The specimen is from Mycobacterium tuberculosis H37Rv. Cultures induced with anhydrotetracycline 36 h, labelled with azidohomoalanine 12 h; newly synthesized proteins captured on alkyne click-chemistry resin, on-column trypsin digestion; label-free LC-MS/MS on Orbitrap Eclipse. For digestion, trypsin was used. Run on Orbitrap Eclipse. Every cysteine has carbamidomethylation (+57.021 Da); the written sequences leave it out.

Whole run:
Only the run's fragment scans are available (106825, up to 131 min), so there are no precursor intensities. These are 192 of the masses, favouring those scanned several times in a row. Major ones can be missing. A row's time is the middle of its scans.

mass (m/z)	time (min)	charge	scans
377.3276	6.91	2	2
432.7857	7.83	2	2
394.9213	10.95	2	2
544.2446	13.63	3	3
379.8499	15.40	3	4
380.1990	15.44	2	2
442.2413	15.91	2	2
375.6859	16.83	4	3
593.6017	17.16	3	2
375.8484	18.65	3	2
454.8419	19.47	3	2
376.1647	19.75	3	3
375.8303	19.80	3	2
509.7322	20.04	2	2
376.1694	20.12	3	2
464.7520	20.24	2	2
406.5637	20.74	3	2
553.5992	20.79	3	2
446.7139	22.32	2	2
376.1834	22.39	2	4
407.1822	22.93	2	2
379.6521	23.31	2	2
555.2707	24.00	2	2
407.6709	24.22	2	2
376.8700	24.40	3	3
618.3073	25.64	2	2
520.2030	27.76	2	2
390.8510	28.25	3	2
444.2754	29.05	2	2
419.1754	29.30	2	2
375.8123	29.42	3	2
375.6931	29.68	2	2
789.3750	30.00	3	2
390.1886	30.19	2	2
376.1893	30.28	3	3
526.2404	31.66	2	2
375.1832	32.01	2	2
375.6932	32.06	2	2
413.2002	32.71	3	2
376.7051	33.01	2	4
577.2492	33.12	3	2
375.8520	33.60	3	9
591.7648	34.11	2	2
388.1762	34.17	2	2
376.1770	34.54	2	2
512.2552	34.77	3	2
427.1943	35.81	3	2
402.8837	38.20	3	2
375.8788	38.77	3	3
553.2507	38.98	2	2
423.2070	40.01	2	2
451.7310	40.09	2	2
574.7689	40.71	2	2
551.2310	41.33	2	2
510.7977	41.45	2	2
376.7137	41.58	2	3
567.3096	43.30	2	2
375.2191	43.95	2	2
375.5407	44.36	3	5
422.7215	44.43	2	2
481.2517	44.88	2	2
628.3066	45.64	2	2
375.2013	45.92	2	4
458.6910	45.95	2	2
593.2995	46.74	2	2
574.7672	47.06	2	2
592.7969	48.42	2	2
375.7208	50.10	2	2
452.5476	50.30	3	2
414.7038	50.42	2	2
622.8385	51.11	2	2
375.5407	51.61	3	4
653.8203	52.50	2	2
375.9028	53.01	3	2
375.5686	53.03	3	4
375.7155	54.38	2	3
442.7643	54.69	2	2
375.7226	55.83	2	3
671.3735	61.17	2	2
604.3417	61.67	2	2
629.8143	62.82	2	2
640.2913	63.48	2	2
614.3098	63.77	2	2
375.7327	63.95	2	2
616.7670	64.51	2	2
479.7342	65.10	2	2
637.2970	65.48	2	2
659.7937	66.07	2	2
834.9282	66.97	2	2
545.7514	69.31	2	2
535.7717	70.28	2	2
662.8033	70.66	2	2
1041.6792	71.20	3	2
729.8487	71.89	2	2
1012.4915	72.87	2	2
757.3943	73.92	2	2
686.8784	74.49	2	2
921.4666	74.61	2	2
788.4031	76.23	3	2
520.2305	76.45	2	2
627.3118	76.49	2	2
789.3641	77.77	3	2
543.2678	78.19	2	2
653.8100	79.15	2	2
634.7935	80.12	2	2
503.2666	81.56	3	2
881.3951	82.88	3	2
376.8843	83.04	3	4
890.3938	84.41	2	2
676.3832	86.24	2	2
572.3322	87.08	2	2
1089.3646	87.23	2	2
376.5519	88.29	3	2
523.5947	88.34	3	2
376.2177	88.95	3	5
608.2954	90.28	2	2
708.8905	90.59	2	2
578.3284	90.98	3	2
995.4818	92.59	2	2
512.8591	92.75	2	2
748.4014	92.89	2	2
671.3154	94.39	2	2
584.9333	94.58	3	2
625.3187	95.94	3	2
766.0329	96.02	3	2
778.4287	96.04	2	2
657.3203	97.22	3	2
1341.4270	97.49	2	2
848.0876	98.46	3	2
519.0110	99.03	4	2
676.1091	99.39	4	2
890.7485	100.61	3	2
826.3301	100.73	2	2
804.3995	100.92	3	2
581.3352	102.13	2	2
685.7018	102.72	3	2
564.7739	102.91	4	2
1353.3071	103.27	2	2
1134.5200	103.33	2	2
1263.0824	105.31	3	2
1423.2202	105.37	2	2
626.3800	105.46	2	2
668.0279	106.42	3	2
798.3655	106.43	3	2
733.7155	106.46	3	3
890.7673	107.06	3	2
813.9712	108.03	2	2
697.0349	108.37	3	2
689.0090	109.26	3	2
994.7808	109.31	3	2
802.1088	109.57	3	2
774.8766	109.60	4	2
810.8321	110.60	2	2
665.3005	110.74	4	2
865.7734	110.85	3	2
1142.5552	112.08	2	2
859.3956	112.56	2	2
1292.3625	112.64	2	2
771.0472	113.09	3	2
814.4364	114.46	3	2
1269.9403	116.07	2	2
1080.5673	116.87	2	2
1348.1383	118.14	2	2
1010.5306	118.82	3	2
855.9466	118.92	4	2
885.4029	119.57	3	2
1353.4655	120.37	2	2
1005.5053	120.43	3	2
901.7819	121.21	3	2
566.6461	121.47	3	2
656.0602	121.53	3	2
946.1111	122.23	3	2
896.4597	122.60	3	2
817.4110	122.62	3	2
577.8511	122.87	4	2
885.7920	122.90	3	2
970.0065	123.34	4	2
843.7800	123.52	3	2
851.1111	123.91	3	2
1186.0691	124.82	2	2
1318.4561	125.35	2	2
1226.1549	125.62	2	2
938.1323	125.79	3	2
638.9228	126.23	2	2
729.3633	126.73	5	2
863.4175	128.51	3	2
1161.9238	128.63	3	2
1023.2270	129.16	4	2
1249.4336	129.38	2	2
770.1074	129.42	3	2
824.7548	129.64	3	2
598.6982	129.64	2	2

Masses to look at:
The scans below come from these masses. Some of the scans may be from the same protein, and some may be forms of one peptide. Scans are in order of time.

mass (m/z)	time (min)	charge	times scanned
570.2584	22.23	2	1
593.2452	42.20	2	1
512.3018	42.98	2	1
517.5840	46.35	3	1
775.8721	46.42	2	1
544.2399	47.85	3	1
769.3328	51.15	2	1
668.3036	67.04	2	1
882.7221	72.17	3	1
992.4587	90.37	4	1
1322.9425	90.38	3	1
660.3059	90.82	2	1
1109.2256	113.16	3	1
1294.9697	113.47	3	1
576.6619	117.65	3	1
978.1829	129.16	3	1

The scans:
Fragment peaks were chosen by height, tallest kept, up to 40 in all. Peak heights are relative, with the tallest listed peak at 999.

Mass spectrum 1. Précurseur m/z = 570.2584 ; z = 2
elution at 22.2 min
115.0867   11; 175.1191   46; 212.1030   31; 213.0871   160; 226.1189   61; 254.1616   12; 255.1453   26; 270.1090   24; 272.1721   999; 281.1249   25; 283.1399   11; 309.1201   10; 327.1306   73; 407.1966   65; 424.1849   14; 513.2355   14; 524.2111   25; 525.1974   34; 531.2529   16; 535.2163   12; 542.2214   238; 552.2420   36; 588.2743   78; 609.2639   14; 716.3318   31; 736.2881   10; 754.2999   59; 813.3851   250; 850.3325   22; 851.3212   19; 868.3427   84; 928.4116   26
What each peak is: 175.1191 -> y1+ +R; 272.1721 -> y2+ +P; 531.2529 -> y5+ +GSD; 588.2743 -> y6+ +G; 716.3318 -> y7+ +Q; 813.3851 -> y8+ +P; 407.1966 -> y8++; 928.4116 -> y9+ +D; 513.2355 -> y10++ +P; 212.1030 -> b3+ +GGP; 327.1306 -> b4+ +D; 424.1849 -> b5+ +P; 552.2420 -> b6+ +Q; 609.2639 -> b7+ +G; 868.3427 -> b10+ +GSD; 254.1616 -> y2-H2O+; 255.1453 -> y2-NH3+; 309.1201 -> b4-H2O+; 535.2163 -> b6-NH3+; 736.2881 -> b9-NH3+; 850.3325 -> b10-H2O+; 851.3212 -> b10-NH3+; 213.0871 -> int PD; 226.1189 -> int PQ; 270.1090 -> int GPD; 283.1399 -> int PQG; 542.2214 -> int PQGGSD
Peptide: GGPDPQGGSDPR
Assignment confidence: 99%
Other possibilities: nothing close

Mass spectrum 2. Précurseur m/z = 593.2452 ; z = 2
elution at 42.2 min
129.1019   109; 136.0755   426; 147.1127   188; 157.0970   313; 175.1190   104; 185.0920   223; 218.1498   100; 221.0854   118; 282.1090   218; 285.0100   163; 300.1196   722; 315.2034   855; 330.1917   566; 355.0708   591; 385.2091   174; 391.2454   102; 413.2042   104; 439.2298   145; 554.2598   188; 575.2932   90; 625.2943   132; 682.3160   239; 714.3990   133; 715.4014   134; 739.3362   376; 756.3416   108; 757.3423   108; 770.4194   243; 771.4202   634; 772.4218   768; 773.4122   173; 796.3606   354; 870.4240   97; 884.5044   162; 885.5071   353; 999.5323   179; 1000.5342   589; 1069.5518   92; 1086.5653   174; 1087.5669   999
What each peak is: 175.1190 -> y1+ +R; 439.2298 -> y3+ +YT; 554.2598 -> y4+ +D; 625.2943 -> y5+ +A; 682.3160 -> y6+ +G; 739.3362 -> y7+ +G; 796.3606 -> y8+ +G; 136.0755 -> Y immonium
Peptide: [Gln->pyro-Glu]-QDYGGGADYTR
Assignment confidence: 99%
Other possibilities: nothing close

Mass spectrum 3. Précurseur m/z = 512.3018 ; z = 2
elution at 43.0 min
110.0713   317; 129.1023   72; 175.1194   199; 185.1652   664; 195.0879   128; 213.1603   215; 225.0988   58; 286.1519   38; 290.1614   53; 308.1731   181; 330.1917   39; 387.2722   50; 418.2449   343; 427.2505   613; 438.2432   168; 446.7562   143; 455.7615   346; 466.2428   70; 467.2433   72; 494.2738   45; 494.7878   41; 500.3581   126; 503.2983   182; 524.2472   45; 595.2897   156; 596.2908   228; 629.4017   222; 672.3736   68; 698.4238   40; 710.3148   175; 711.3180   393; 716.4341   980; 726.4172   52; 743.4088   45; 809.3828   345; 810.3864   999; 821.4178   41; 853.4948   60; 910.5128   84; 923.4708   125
What each peak is: 175.1194 -> y1+ +R; 387.2722 -> y3+ +IV; 500.3581 -> y4+ +I; 629.4017 -> y5+ +E; 716.4341 -> y6+ +S; 853.4948 -> y7+ +H; 427.2505 -> y7++; 910.5128 -> y8+ +G; 455.7615 -> y8++; 308.1731 -> b3+ +LGH; 524.2472 -> b5+ +SE; 698.4238 -> y6-H2O+; 418.2449 -> y7-H2O++; 446.7562 -> y8-H2O++; 290.1614 -> b3-H2O+; 503.2983 -> precursor-H2O++; 195.0879 -> int GH; 225.0988 -> int HS; 110.0713 -> H immonium
Peptide: LGHSEIIVR
Assignment confidence: 99%
Other possibilities: nothing close
Apparently also in the isolation window: VIVDEYQR, charge 2, m/z 511.27; its peaks: 213.1603 -> b2+; 466.2428 -> y3+; 595.2897 -> y4+; 710.3148 -> y5+; 809.3828 -> y6+

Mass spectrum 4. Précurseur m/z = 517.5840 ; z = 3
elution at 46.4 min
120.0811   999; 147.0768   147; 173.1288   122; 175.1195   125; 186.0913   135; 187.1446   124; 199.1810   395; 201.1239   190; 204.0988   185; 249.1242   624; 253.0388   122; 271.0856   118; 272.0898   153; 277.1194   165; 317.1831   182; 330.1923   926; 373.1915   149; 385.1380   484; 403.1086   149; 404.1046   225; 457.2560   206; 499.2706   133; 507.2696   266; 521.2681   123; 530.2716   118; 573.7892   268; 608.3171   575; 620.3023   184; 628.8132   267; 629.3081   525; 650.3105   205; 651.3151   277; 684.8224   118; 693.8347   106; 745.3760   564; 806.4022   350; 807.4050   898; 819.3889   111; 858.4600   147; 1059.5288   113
What each peak is: 175.1195 -> y1+ +R; 507.2696 -> y4+ +GQF; 608.3171 -> y5+ +T; 745.3760 -> y6+ +H; 373.1915 -> y6++; 858.4600 -> y7+ +L; 1059.5288 -> y9+ +SN; 530.2716 -> y9++; 573.7892 -> y10++ +S; 277.1194 -> b2+ +FE; 521.2681 -> y9-H2O++; 628.8132 -> y11-H2O++; 629.3081 -> y11-NH3++; 249.1242 -> a2+; 120.0811 -> F immonium
Peptide: FEQSSNLHTGQFR
Assignment confidence: 99%
Other possibilities: nothing close

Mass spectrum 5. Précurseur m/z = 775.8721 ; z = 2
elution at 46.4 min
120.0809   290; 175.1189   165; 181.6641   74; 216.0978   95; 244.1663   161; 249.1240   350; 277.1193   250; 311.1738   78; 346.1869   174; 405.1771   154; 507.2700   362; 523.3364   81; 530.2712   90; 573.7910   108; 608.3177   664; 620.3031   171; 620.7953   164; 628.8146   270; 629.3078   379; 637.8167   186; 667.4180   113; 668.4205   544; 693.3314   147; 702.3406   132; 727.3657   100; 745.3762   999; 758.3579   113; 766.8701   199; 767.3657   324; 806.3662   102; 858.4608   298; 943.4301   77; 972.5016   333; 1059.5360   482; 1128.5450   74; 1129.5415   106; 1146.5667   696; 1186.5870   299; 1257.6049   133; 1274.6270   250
Same neutral mass as scan 4, at another charge and at about the same time. Shared peaks include that scan's y1+, y4+, y5+, y6+, y7+, y9+, y9++ and y10++.
What each peak is: 175.1189 -> y1+ +R; 507.2700 -> y4+ +GQF; 608.3177 -> y5+ +T; 745.3762 -> y6+ +H; 858.4608 -> y7+ +L; 972.5016 -> y8+ +N; 1059.5360 -> y9+ +S; 530.2712 -> y9++; 1146.5667 -> y10+ +S; 573.7910 -> y10++; 1274.6270 -> y11+ +Q; 637.8167 -> y11++; 702.3406 -> y12++ +E; 277.1193 -> b2+ +FE; 405.1771 -> b3+ +Q; 806.3662 -> b7+; 943.4301 -> b8+ +H; 727.3657 -> y6-H2O+; 1129.5415 -> y10-NH3+; 1257.6049 -> y11-NH3+; 628.8146 -> y11-H2O++; 629.3078 -> y11-NH3++; 693.3314 -> y12-H2O++; 249.1240 -> a2+; 766.8701 -> precursor-H2O++; 767.3657 -> precursor-NH3++; 216.0978 -> int QS; 120.0809 -> F immonium
Peptide: FEQSSNLHTGQFR
Assignment confidence: 99%
Other possibilities: nothing close

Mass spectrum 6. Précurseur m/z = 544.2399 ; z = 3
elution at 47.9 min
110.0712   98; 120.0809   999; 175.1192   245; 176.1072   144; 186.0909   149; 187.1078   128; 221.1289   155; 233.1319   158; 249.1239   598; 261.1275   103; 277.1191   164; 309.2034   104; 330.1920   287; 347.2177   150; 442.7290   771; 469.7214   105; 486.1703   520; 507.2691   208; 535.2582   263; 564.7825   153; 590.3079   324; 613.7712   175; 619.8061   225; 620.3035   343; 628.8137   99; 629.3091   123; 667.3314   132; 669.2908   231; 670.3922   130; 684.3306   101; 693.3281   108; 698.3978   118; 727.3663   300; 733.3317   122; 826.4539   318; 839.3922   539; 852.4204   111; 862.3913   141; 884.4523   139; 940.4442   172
Compared with scan 4, the neutral mass is about 79.97 Da heavier. The peaks in common include scan 4's b2+, y1+ and y4+. Moved by the same mass, divided by the ion's charge: scan 4's y10++ to 613.7712.
What each peak is: 175.1192 -> y1+ +R; 507.2691 -> y4+ +GQF; 469.7214 -> y7++ +LHT[Phospho]; 613.7712 -> y10++ +SSN; 277.1191 -> b2+ +FE; 590.3079 -> y5-H3PO4+; 727.3663 -> y6-H3PO4+; 564.7825 -> y10-H3PO4++; 628.8137 -> y11-H3PO4++; 669.2908 -> y11-NH3++; 693.3281 -> y12-H3PO4++; 249.1239 -> a2+; 110.0712 -> H immonium; 120.0809 -> F immonium
Peptide: FEQSSNLHT[Phospho]GQFR
Assignment confidence: 99%
Other possibilities: nothing close

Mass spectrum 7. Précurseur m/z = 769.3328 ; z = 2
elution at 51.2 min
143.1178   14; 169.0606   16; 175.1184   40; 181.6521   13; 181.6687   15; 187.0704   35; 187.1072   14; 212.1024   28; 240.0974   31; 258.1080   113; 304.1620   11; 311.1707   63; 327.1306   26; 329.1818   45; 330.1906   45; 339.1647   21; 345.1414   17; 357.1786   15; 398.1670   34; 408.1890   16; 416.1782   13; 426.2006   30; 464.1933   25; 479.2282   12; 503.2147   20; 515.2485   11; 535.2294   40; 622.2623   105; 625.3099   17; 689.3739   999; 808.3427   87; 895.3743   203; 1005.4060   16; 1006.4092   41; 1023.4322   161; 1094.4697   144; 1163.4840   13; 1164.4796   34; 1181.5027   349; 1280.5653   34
What each peak is: 175.1184 -> y1+ +R; 304.1620 -> y2+ +E; 464.1933 -> y3+ +C; 535.2294 -> y4+ +A; 622.2623 -> y5+ +S; 808.3427 -> y6+ +W; 895.3743 -> y7+ +S; 1023.4322 -> y8+ +Q; 1094.4697 -> y9+ +A; 1181.5027 -> y10+ +S; 1280.5653 -> y11+ +V; 187.0704 -> b2+ +EG; 258.1080 -> b3+ +A; 357.1786 -> b4+ +V; 515.2485 -> b6+ +SA; 1006.4092 -> y8-NH3+; 503.2147 -> y8-H2O++; 1163.4840 -> y10-H2O+; 1164.4796 -> y10-NH3+; 169.0606 -> b2-H2O+; 240.0974 -> b3-H2O+; 339.1647 -> b4-H2O+; 426.2006 -> b5-H2O+; 329.1818 -> a4+; 187.1072 -> int VS
Peptide: EGAVSAQSWSACER
Assignment confidence: 90%
Other possibilities: nothing close

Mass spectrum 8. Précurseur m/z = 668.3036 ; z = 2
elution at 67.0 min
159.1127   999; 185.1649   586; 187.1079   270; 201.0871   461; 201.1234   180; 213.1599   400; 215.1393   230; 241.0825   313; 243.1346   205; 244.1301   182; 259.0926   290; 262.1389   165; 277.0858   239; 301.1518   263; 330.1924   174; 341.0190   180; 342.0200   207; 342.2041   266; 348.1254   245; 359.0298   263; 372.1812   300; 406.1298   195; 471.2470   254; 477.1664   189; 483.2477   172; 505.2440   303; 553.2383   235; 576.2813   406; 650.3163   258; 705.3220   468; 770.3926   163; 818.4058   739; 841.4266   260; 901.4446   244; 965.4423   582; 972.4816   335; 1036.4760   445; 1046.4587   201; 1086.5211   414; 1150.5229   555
What each peak is: 213.1599 -> b2+ +VL; 342.2041 -> b3+ +E; 471.2470 -> b4+ +E; 770.3926 -> b7+ +LGE; 841.4266 -> b8+ +A; 201.0871 -> y2-H2O+; 477.1664 -> y4-H2O+; 185.1649 -> a2+; 348.1254 -> int EAM[Oxidation]; 406.1298 -> int M[Oxidation]EE
Peptide: VLEELGEAM[Oxidation]EEA
Assignment confidence: 90%
Other possibilities: nothing close
Apparently also in the isolation window: SVNAM[Oxidation]LEAGWDK, charge 2, m/z 668.81; its peaks: 187.1079 -> b2+; 262.1389 -> y2+; 301.1518 -> b3+; 505.2440 -> y4+; 576.2813 -> y5+; 705.3220 -> y6+; 818.4058 -> y7+; 965.4423 -> y8+; 1036.4760 -> y9+; 1150.5229 -> y10+

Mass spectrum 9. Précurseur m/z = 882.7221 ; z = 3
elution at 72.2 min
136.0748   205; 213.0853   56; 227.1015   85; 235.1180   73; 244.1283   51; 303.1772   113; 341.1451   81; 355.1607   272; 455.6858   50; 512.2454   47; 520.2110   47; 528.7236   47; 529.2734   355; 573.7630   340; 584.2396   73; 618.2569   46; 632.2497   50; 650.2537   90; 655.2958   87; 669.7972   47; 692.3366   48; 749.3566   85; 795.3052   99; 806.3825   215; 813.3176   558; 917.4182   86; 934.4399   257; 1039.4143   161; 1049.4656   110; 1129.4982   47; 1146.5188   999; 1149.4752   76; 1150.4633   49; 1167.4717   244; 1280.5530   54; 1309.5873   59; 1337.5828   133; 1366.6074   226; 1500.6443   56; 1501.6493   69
What each peak is: 303.1772 -> y2+ +QR; 529.2734 -> y4+ +PE; 692.3366 -> y5+ +Y; 749.3566 -> y6+ +G; 806.3825 -> y7+ +G; 934.4399 -> y8+ +Q; 1049.4656 -> y9+ +D; 1146.5188 -> y10+ +P; 573.7630 -> y10++; 1309.5873 -> y11+ +Y; 655.2958 -> y11++; 1366.6074 -> y12+ +G; 917.4182 -> y16++; 235.1180 -> b2+ +HP; 650.2537 -> b6+; 813.3176 -> b7+ +Y; 455.6858 -> b8++ +P; 1039.4143 -> b9+ +E; 520.2110 -> b9++; 1167.4717 -> b10+ +Q; 584.2396 -> b10++; 1280.5530 -> b11+ +I; 1337.5828 -> b12+ +G; 1500.6443 -> b13+ +Y; 512.2454 -> y4-NH3+; 1129.4982 -> y10-NH3+; 632.2497 -> b6-H2O+; 795.3052 -> b7-H2O+; 213.0853 -> int PD; 227.1015 -> int PE; 341.1451 -> int PDQ; 355.1607 -> int PEQ; 618.2569 -> int PDQGGY; 136.0748 -> Y immonium; 1501.6493 -> b13+ isotope
Peptide: HPDQGDYPEQIGYPDQGGYPEQR
Assignment confidence: 99%
Other possibilities: nothing close

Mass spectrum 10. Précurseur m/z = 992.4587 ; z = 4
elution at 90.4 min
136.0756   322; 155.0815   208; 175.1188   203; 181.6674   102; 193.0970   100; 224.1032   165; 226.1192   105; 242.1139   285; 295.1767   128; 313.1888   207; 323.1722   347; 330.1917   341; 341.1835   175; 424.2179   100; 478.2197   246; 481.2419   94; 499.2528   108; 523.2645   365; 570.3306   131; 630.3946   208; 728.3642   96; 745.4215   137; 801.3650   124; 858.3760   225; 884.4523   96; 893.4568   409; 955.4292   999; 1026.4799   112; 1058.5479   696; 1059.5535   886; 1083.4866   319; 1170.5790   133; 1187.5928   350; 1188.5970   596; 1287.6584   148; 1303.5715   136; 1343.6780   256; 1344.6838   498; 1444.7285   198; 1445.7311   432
What each peak is: 175.1188 -> y1+ +R; 523.2645 -> y4+ +QGY; 858.3760 -> y7+ +GYD; 955.4292 -> y8+ +P; 478.2197 -> y8++; 1083.4866 -> y10+ +GA; 1303.5715 -> y12+ +GY; 193.0970 -> a2+; 224.1032 -> int SPG-H2O; 226.1192 -> int GPA; 242.1139 -> int SPG; 323.1722 -> int PGPA; 341.1835 -> int VSPG; 136.0756 -> Y immonium
Peptide: GYPDQGQGGYPPPYEQRPPVSPGPAAGYGAPGYDQGYR
Assignment confidence: 60%
Other possibilities: nothing close

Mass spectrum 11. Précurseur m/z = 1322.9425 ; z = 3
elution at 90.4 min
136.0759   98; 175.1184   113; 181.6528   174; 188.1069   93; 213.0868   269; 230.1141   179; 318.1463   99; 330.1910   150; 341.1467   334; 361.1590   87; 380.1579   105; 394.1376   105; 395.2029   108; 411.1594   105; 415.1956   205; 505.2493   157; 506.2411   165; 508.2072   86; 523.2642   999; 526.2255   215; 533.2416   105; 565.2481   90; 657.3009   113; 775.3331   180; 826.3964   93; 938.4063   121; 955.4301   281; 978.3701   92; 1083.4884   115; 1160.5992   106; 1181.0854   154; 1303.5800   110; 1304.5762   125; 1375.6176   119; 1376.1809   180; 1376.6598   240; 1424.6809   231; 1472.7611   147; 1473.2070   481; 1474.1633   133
What each peak is: 175.1184 -> y1+ +R; 395.2029 -> y3+ +GY; 523.2642 -> y4+ +Q; 955.4301 -> y8+; 1083.4884 -> y10+ +GA; 1303.5800 -> y12+ +GY; 1181.0854 -> y23++; 318.1463 -> b3+ +GYP; 506.2411 -> y4-NH3+; 938.4063 -> y8-NH3+; 533.2416 -> y10-H2O++; 341.1467 -> int PDQ; 415.1956 -> int GYPP; 526.2255 -> int PDQGQ; 136.0759 -> Y immonium; 1304.5762 -> y12+ isotope
Peptide: GYPDQGQGGYPPPYEQRPPVSPGPAAGYGAPGYDQGYR
Assignment confidence: 60%
Other possibilities: nothing close

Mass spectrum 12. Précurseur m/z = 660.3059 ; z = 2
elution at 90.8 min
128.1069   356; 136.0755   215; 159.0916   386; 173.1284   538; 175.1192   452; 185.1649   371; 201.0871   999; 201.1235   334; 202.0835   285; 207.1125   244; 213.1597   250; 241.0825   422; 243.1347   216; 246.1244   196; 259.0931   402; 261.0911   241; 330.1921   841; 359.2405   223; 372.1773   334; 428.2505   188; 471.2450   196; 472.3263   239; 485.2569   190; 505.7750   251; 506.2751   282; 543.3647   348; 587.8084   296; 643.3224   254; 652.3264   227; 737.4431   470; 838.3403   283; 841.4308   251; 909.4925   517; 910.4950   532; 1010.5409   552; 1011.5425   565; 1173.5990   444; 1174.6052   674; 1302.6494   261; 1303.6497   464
Relative to scan 8, this peptide measures about 16.00 Da lighter. The peaks in common include that scan's b2+, b4+ and b8+.
What each peak is: 213.1597 -> b2+ +VL; 471.2450 -> b4+ +EE; 841.4308 -> b8+; 201.0871 -> y2-H2O+; 185.1649 -> a2+
Peptide: VLEELGEAMEEA
Assignment confidence: 90%
Other possibilities: nothing close
Apparently also in the isolation window: VTSNSWEYTGDGHALALR, charge 3, m/z 659.65; its peaks: 175.1192 -> y1+; 201.1235 -> b2+; 359.2405 -> y3+; 472.3263 -> y4+; 543.3647 -> y5+; 737.4431 -> y7+; 909.4925 -> y9+; 1010.5409 -> y10+; 1173.5990 -> y11+; 1302.6494 -> y12+

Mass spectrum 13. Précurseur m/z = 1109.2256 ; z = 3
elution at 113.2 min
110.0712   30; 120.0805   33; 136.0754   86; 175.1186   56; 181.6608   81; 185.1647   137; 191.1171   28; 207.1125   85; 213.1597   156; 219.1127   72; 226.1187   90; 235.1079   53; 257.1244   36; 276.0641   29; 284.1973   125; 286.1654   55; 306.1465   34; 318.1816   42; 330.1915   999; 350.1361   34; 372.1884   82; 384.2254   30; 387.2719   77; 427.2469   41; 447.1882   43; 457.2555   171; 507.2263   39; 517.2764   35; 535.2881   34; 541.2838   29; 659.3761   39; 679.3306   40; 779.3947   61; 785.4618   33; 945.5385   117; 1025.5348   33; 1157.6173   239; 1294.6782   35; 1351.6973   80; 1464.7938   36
What each peak is: 175.1186 -> y1+ +R; 387.2719 -> y3+ +VL; 945.5385 -> y8+; 1157.6173 -> y10+ +PD; 1294.6782 -> y11+ +H; 1351.6973 -> y12+ +G; 1464.7938 -> y13+ +L; 213.1597 -> b2+ +LV; 284.1973 -> b3+ +A; 185.1647 -> a2+; 257.1244 -> int ANA; 306.1465 -> int AYA; 350.1361 -> int YAD; 110.0712 -> H immonium; 136.0754 -> Y immonium
Peptide: LVAYADCDEANAAIGAALALGHPDTQITDVLR picked at isotope +1
Assignment confidence: 90%
Other possibilities: nothing close

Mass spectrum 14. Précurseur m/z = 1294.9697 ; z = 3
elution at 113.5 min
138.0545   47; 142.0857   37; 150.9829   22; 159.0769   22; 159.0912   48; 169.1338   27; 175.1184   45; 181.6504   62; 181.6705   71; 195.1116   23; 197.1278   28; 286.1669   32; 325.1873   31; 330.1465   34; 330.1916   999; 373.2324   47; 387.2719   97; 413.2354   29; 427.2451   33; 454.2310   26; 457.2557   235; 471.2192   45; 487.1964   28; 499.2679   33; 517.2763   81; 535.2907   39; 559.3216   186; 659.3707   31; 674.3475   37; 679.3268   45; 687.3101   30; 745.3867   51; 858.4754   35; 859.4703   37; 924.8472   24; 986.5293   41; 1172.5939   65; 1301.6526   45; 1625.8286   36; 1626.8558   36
What each peak is: 175.1184 -> y1+ +R; 387.2719 -> y3+ +VI; 559.3216 -> y5+ +GD; 674.3475 -> y6+ +D; 745.3867 -> y7+ +A; 858.4754 -> y8+ +L; 986.5293 -> y9+ +Q; 1301.6526 -> y11+ +EW; 1625.8286 -> y14+ +PVQ; 487.1964 -> b4+; 325.1873 -> int PVQ; 454.2310 -> int PVQE; 499.2679 -> int WQLA; 159.0912 -> W immonium
Peptide: WDGQVALLADLNSTN[Deamidated]GTTVNNAPVQEWQLADGDVIR picked at isotope +1
Assignment confidence: 55%
Other possibilities: WDGQVALLADLNSTNGTTVNN[Deamidated]APVQEWQLADGDVIR picked at isotope +1 10%; WDGQVALLADLN[Deamidated]STNGTTVNNAPVQEWQLADGDVIR picked at isotope +1 10%; WDGQVALLADLNSTNGTTVN[Deamidated]NAPVQEWQLADGDVIR picked at isotope +1 10%

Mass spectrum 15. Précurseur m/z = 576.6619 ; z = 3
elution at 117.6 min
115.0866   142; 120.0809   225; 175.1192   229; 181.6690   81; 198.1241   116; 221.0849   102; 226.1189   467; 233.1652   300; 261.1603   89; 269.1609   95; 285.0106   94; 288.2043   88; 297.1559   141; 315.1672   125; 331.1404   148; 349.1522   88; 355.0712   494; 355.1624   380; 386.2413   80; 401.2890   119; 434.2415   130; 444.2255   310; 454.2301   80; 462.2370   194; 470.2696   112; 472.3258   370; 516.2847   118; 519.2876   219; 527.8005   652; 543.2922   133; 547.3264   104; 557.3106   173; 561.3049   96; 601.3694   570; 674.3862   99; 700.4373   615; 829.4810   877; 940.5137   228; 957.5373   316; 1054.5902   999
What each peak is: 175.1192 -> y1+ +R; 288.2043 -> y2+ +L; 401.2890 -> y3+ +L; 472.3258 -> y4+ +A; 601.3694 -> y5+ +E; 700.4373 -> y6+ +V; 829.4810 -> y7+ +E; 957.5373 -> y8+ +Q; 1054.5902 -> y9+ +P; 527.8005 -> y9++; 261.1603 -> b2+ +IF; 462.2370 -> b5+ +GGS; 674.3862 -> b7+ +IV; 940.5137 -> y8-NH3+; 470.2696 -> y8-H2O++; 519.2876 -> y9-NH3++; 444.2255 -> b5-H2O+; 557.3106 -> b6-H2O+; 233.1652 -> a2+; 434.2415 -> a5+; 198.1241 -> int PQ-CO; 226.1189 -> int PQ; 315.1672 -> int GGSI; 349.1522 -> int FGGS; 355.1624 -> int PQE; 454.2301 -> int VPQE; 120.0809 -> F immonium
Peptide: IFGGSIVPQEVEALLR
Assignment confidence: 99%
Other possibilities: nothing close

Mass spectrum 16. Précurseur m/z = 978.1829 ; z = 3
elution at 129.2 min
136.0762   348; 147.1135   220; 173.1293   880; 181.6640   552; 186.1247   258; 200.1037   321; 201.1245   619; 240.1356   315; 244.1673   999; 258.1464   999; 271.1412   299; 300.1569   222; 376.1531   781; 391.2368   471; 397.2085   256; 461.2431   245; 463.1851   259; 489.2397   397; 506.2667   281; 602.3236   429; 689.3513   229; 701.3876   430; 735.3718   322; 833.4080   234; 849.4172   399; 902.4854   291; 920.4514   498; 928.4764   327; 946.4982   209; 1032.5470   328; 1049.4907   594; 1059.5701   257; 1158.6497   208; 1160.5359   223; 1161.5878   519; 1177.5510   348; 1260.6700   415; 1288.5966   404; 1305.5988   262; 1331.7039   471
What each peak is: 147.1135 -> y1+ +K; 244.1673 -> y2+ +P; 391.2368 -> y3+ +F; 506.2667 -> y4+ +D; 735.3718 -> y6+ +TQ; 849.4172 -> y7+ +N; 920.4514 -> y8+ +A; 1049.4907 -> y9+ +E; 1177.5510 -> y10+ +Q; 201.1245 -> b2+ +SL; 258.1464 -> b3+ +G; 833.4080 -> b8+; 946.4982 -> b9+ +I; 1059.5701 -> b10+ +L; 1158.6497 -> b11+ +V; 489.2397 -> y4-NH3+; 1160.5359 -> y10-NH3+; 1288.5966 -> y11-NH3+; 240.1356 -> b3-H2O+; 928.4764 -> b9-H2O+; 173.1293 -> a2+; 376.1531 -> int PYD; 461.2431 -> int LSPY; 463.1851 -> int SPYD; 602.3236 -> int PYDIL; 701.3876 -> int PYDILV; 136.0762 -> Y immonium
Peptide: SLGLSPYDILVVASLVQQEANTQDFPK
Assignment confidence: 99%
Other possibilities: nothing close

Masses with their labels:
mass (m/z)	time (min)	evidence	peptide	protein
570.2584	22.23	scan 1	GGPDPQGGSDPR	fhaA
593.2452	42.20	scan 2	[Gln->pyro-Glu]-QDYGGGADYTR	fhaA
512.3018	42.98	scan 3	LGHSEIIVR	fhaA
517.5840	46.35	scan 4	FEQSSNLHTGQFR	fhaA
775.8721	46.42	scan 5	FEQSSNLHTGQFR	fhaA
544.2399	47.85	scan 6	FEQSSNLHT[Phospho]GQFR	fhaA
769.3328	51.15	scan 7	EGAVSAQSWSACER	Conserved protein (O53905)
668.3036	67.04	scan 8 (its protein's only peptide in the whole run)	VLEELGEAM[Oxidation]EEA	Uncharacterized protein (P96270) (rests on one peptide)
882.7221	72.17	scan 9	HPDQGDYPEQIGYPDQGGYPEQR	fhaA
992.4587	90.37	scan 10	GYPDQGQGGYPPPYEQRPPVSPGPAAGYGAPGYDQGYR (uncertain)	fhaA, if the peptide is right
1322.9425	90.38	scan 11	GYPDQGQGGYPPPYEQRPPVSPGPAAGYGAPGYDQGYR (uncertain)	fhaA, if the peptide is right
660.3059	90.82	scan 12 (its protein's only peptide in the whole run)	VLEELGEAMEEA	Uncharacterized protein (P96270) (rests on one peptide)
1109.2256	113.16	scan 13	LVAYADCDEANAAIGAALALGHPDTQITDVLR picked at isotope +1	Rv1314c
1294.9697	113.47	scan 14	WDGQVALLADLNSTN[Deamidated]GTTVNNAPVQEWQLADGDVIR picked at isotope +1 (uncertain)	fhaA
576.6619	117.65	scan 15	IFGGSIVPQEVEALLR	fhaA
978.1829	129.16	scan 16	SLGLSPYDILVVASLVQQEANTQDFPK	mltG

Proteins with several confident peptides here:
- Scans 1, 2, 3, 4, 5, 6, 9, 14 and 15: 7 peptides of FHA domain-containing protein FhaA (fhaA, P71590). These scans cover residues 26-41, 108-120, 188-199, 220-242, 368-378 and 481-525 of its 527 residues. Scans 10 and 11 may belong here too.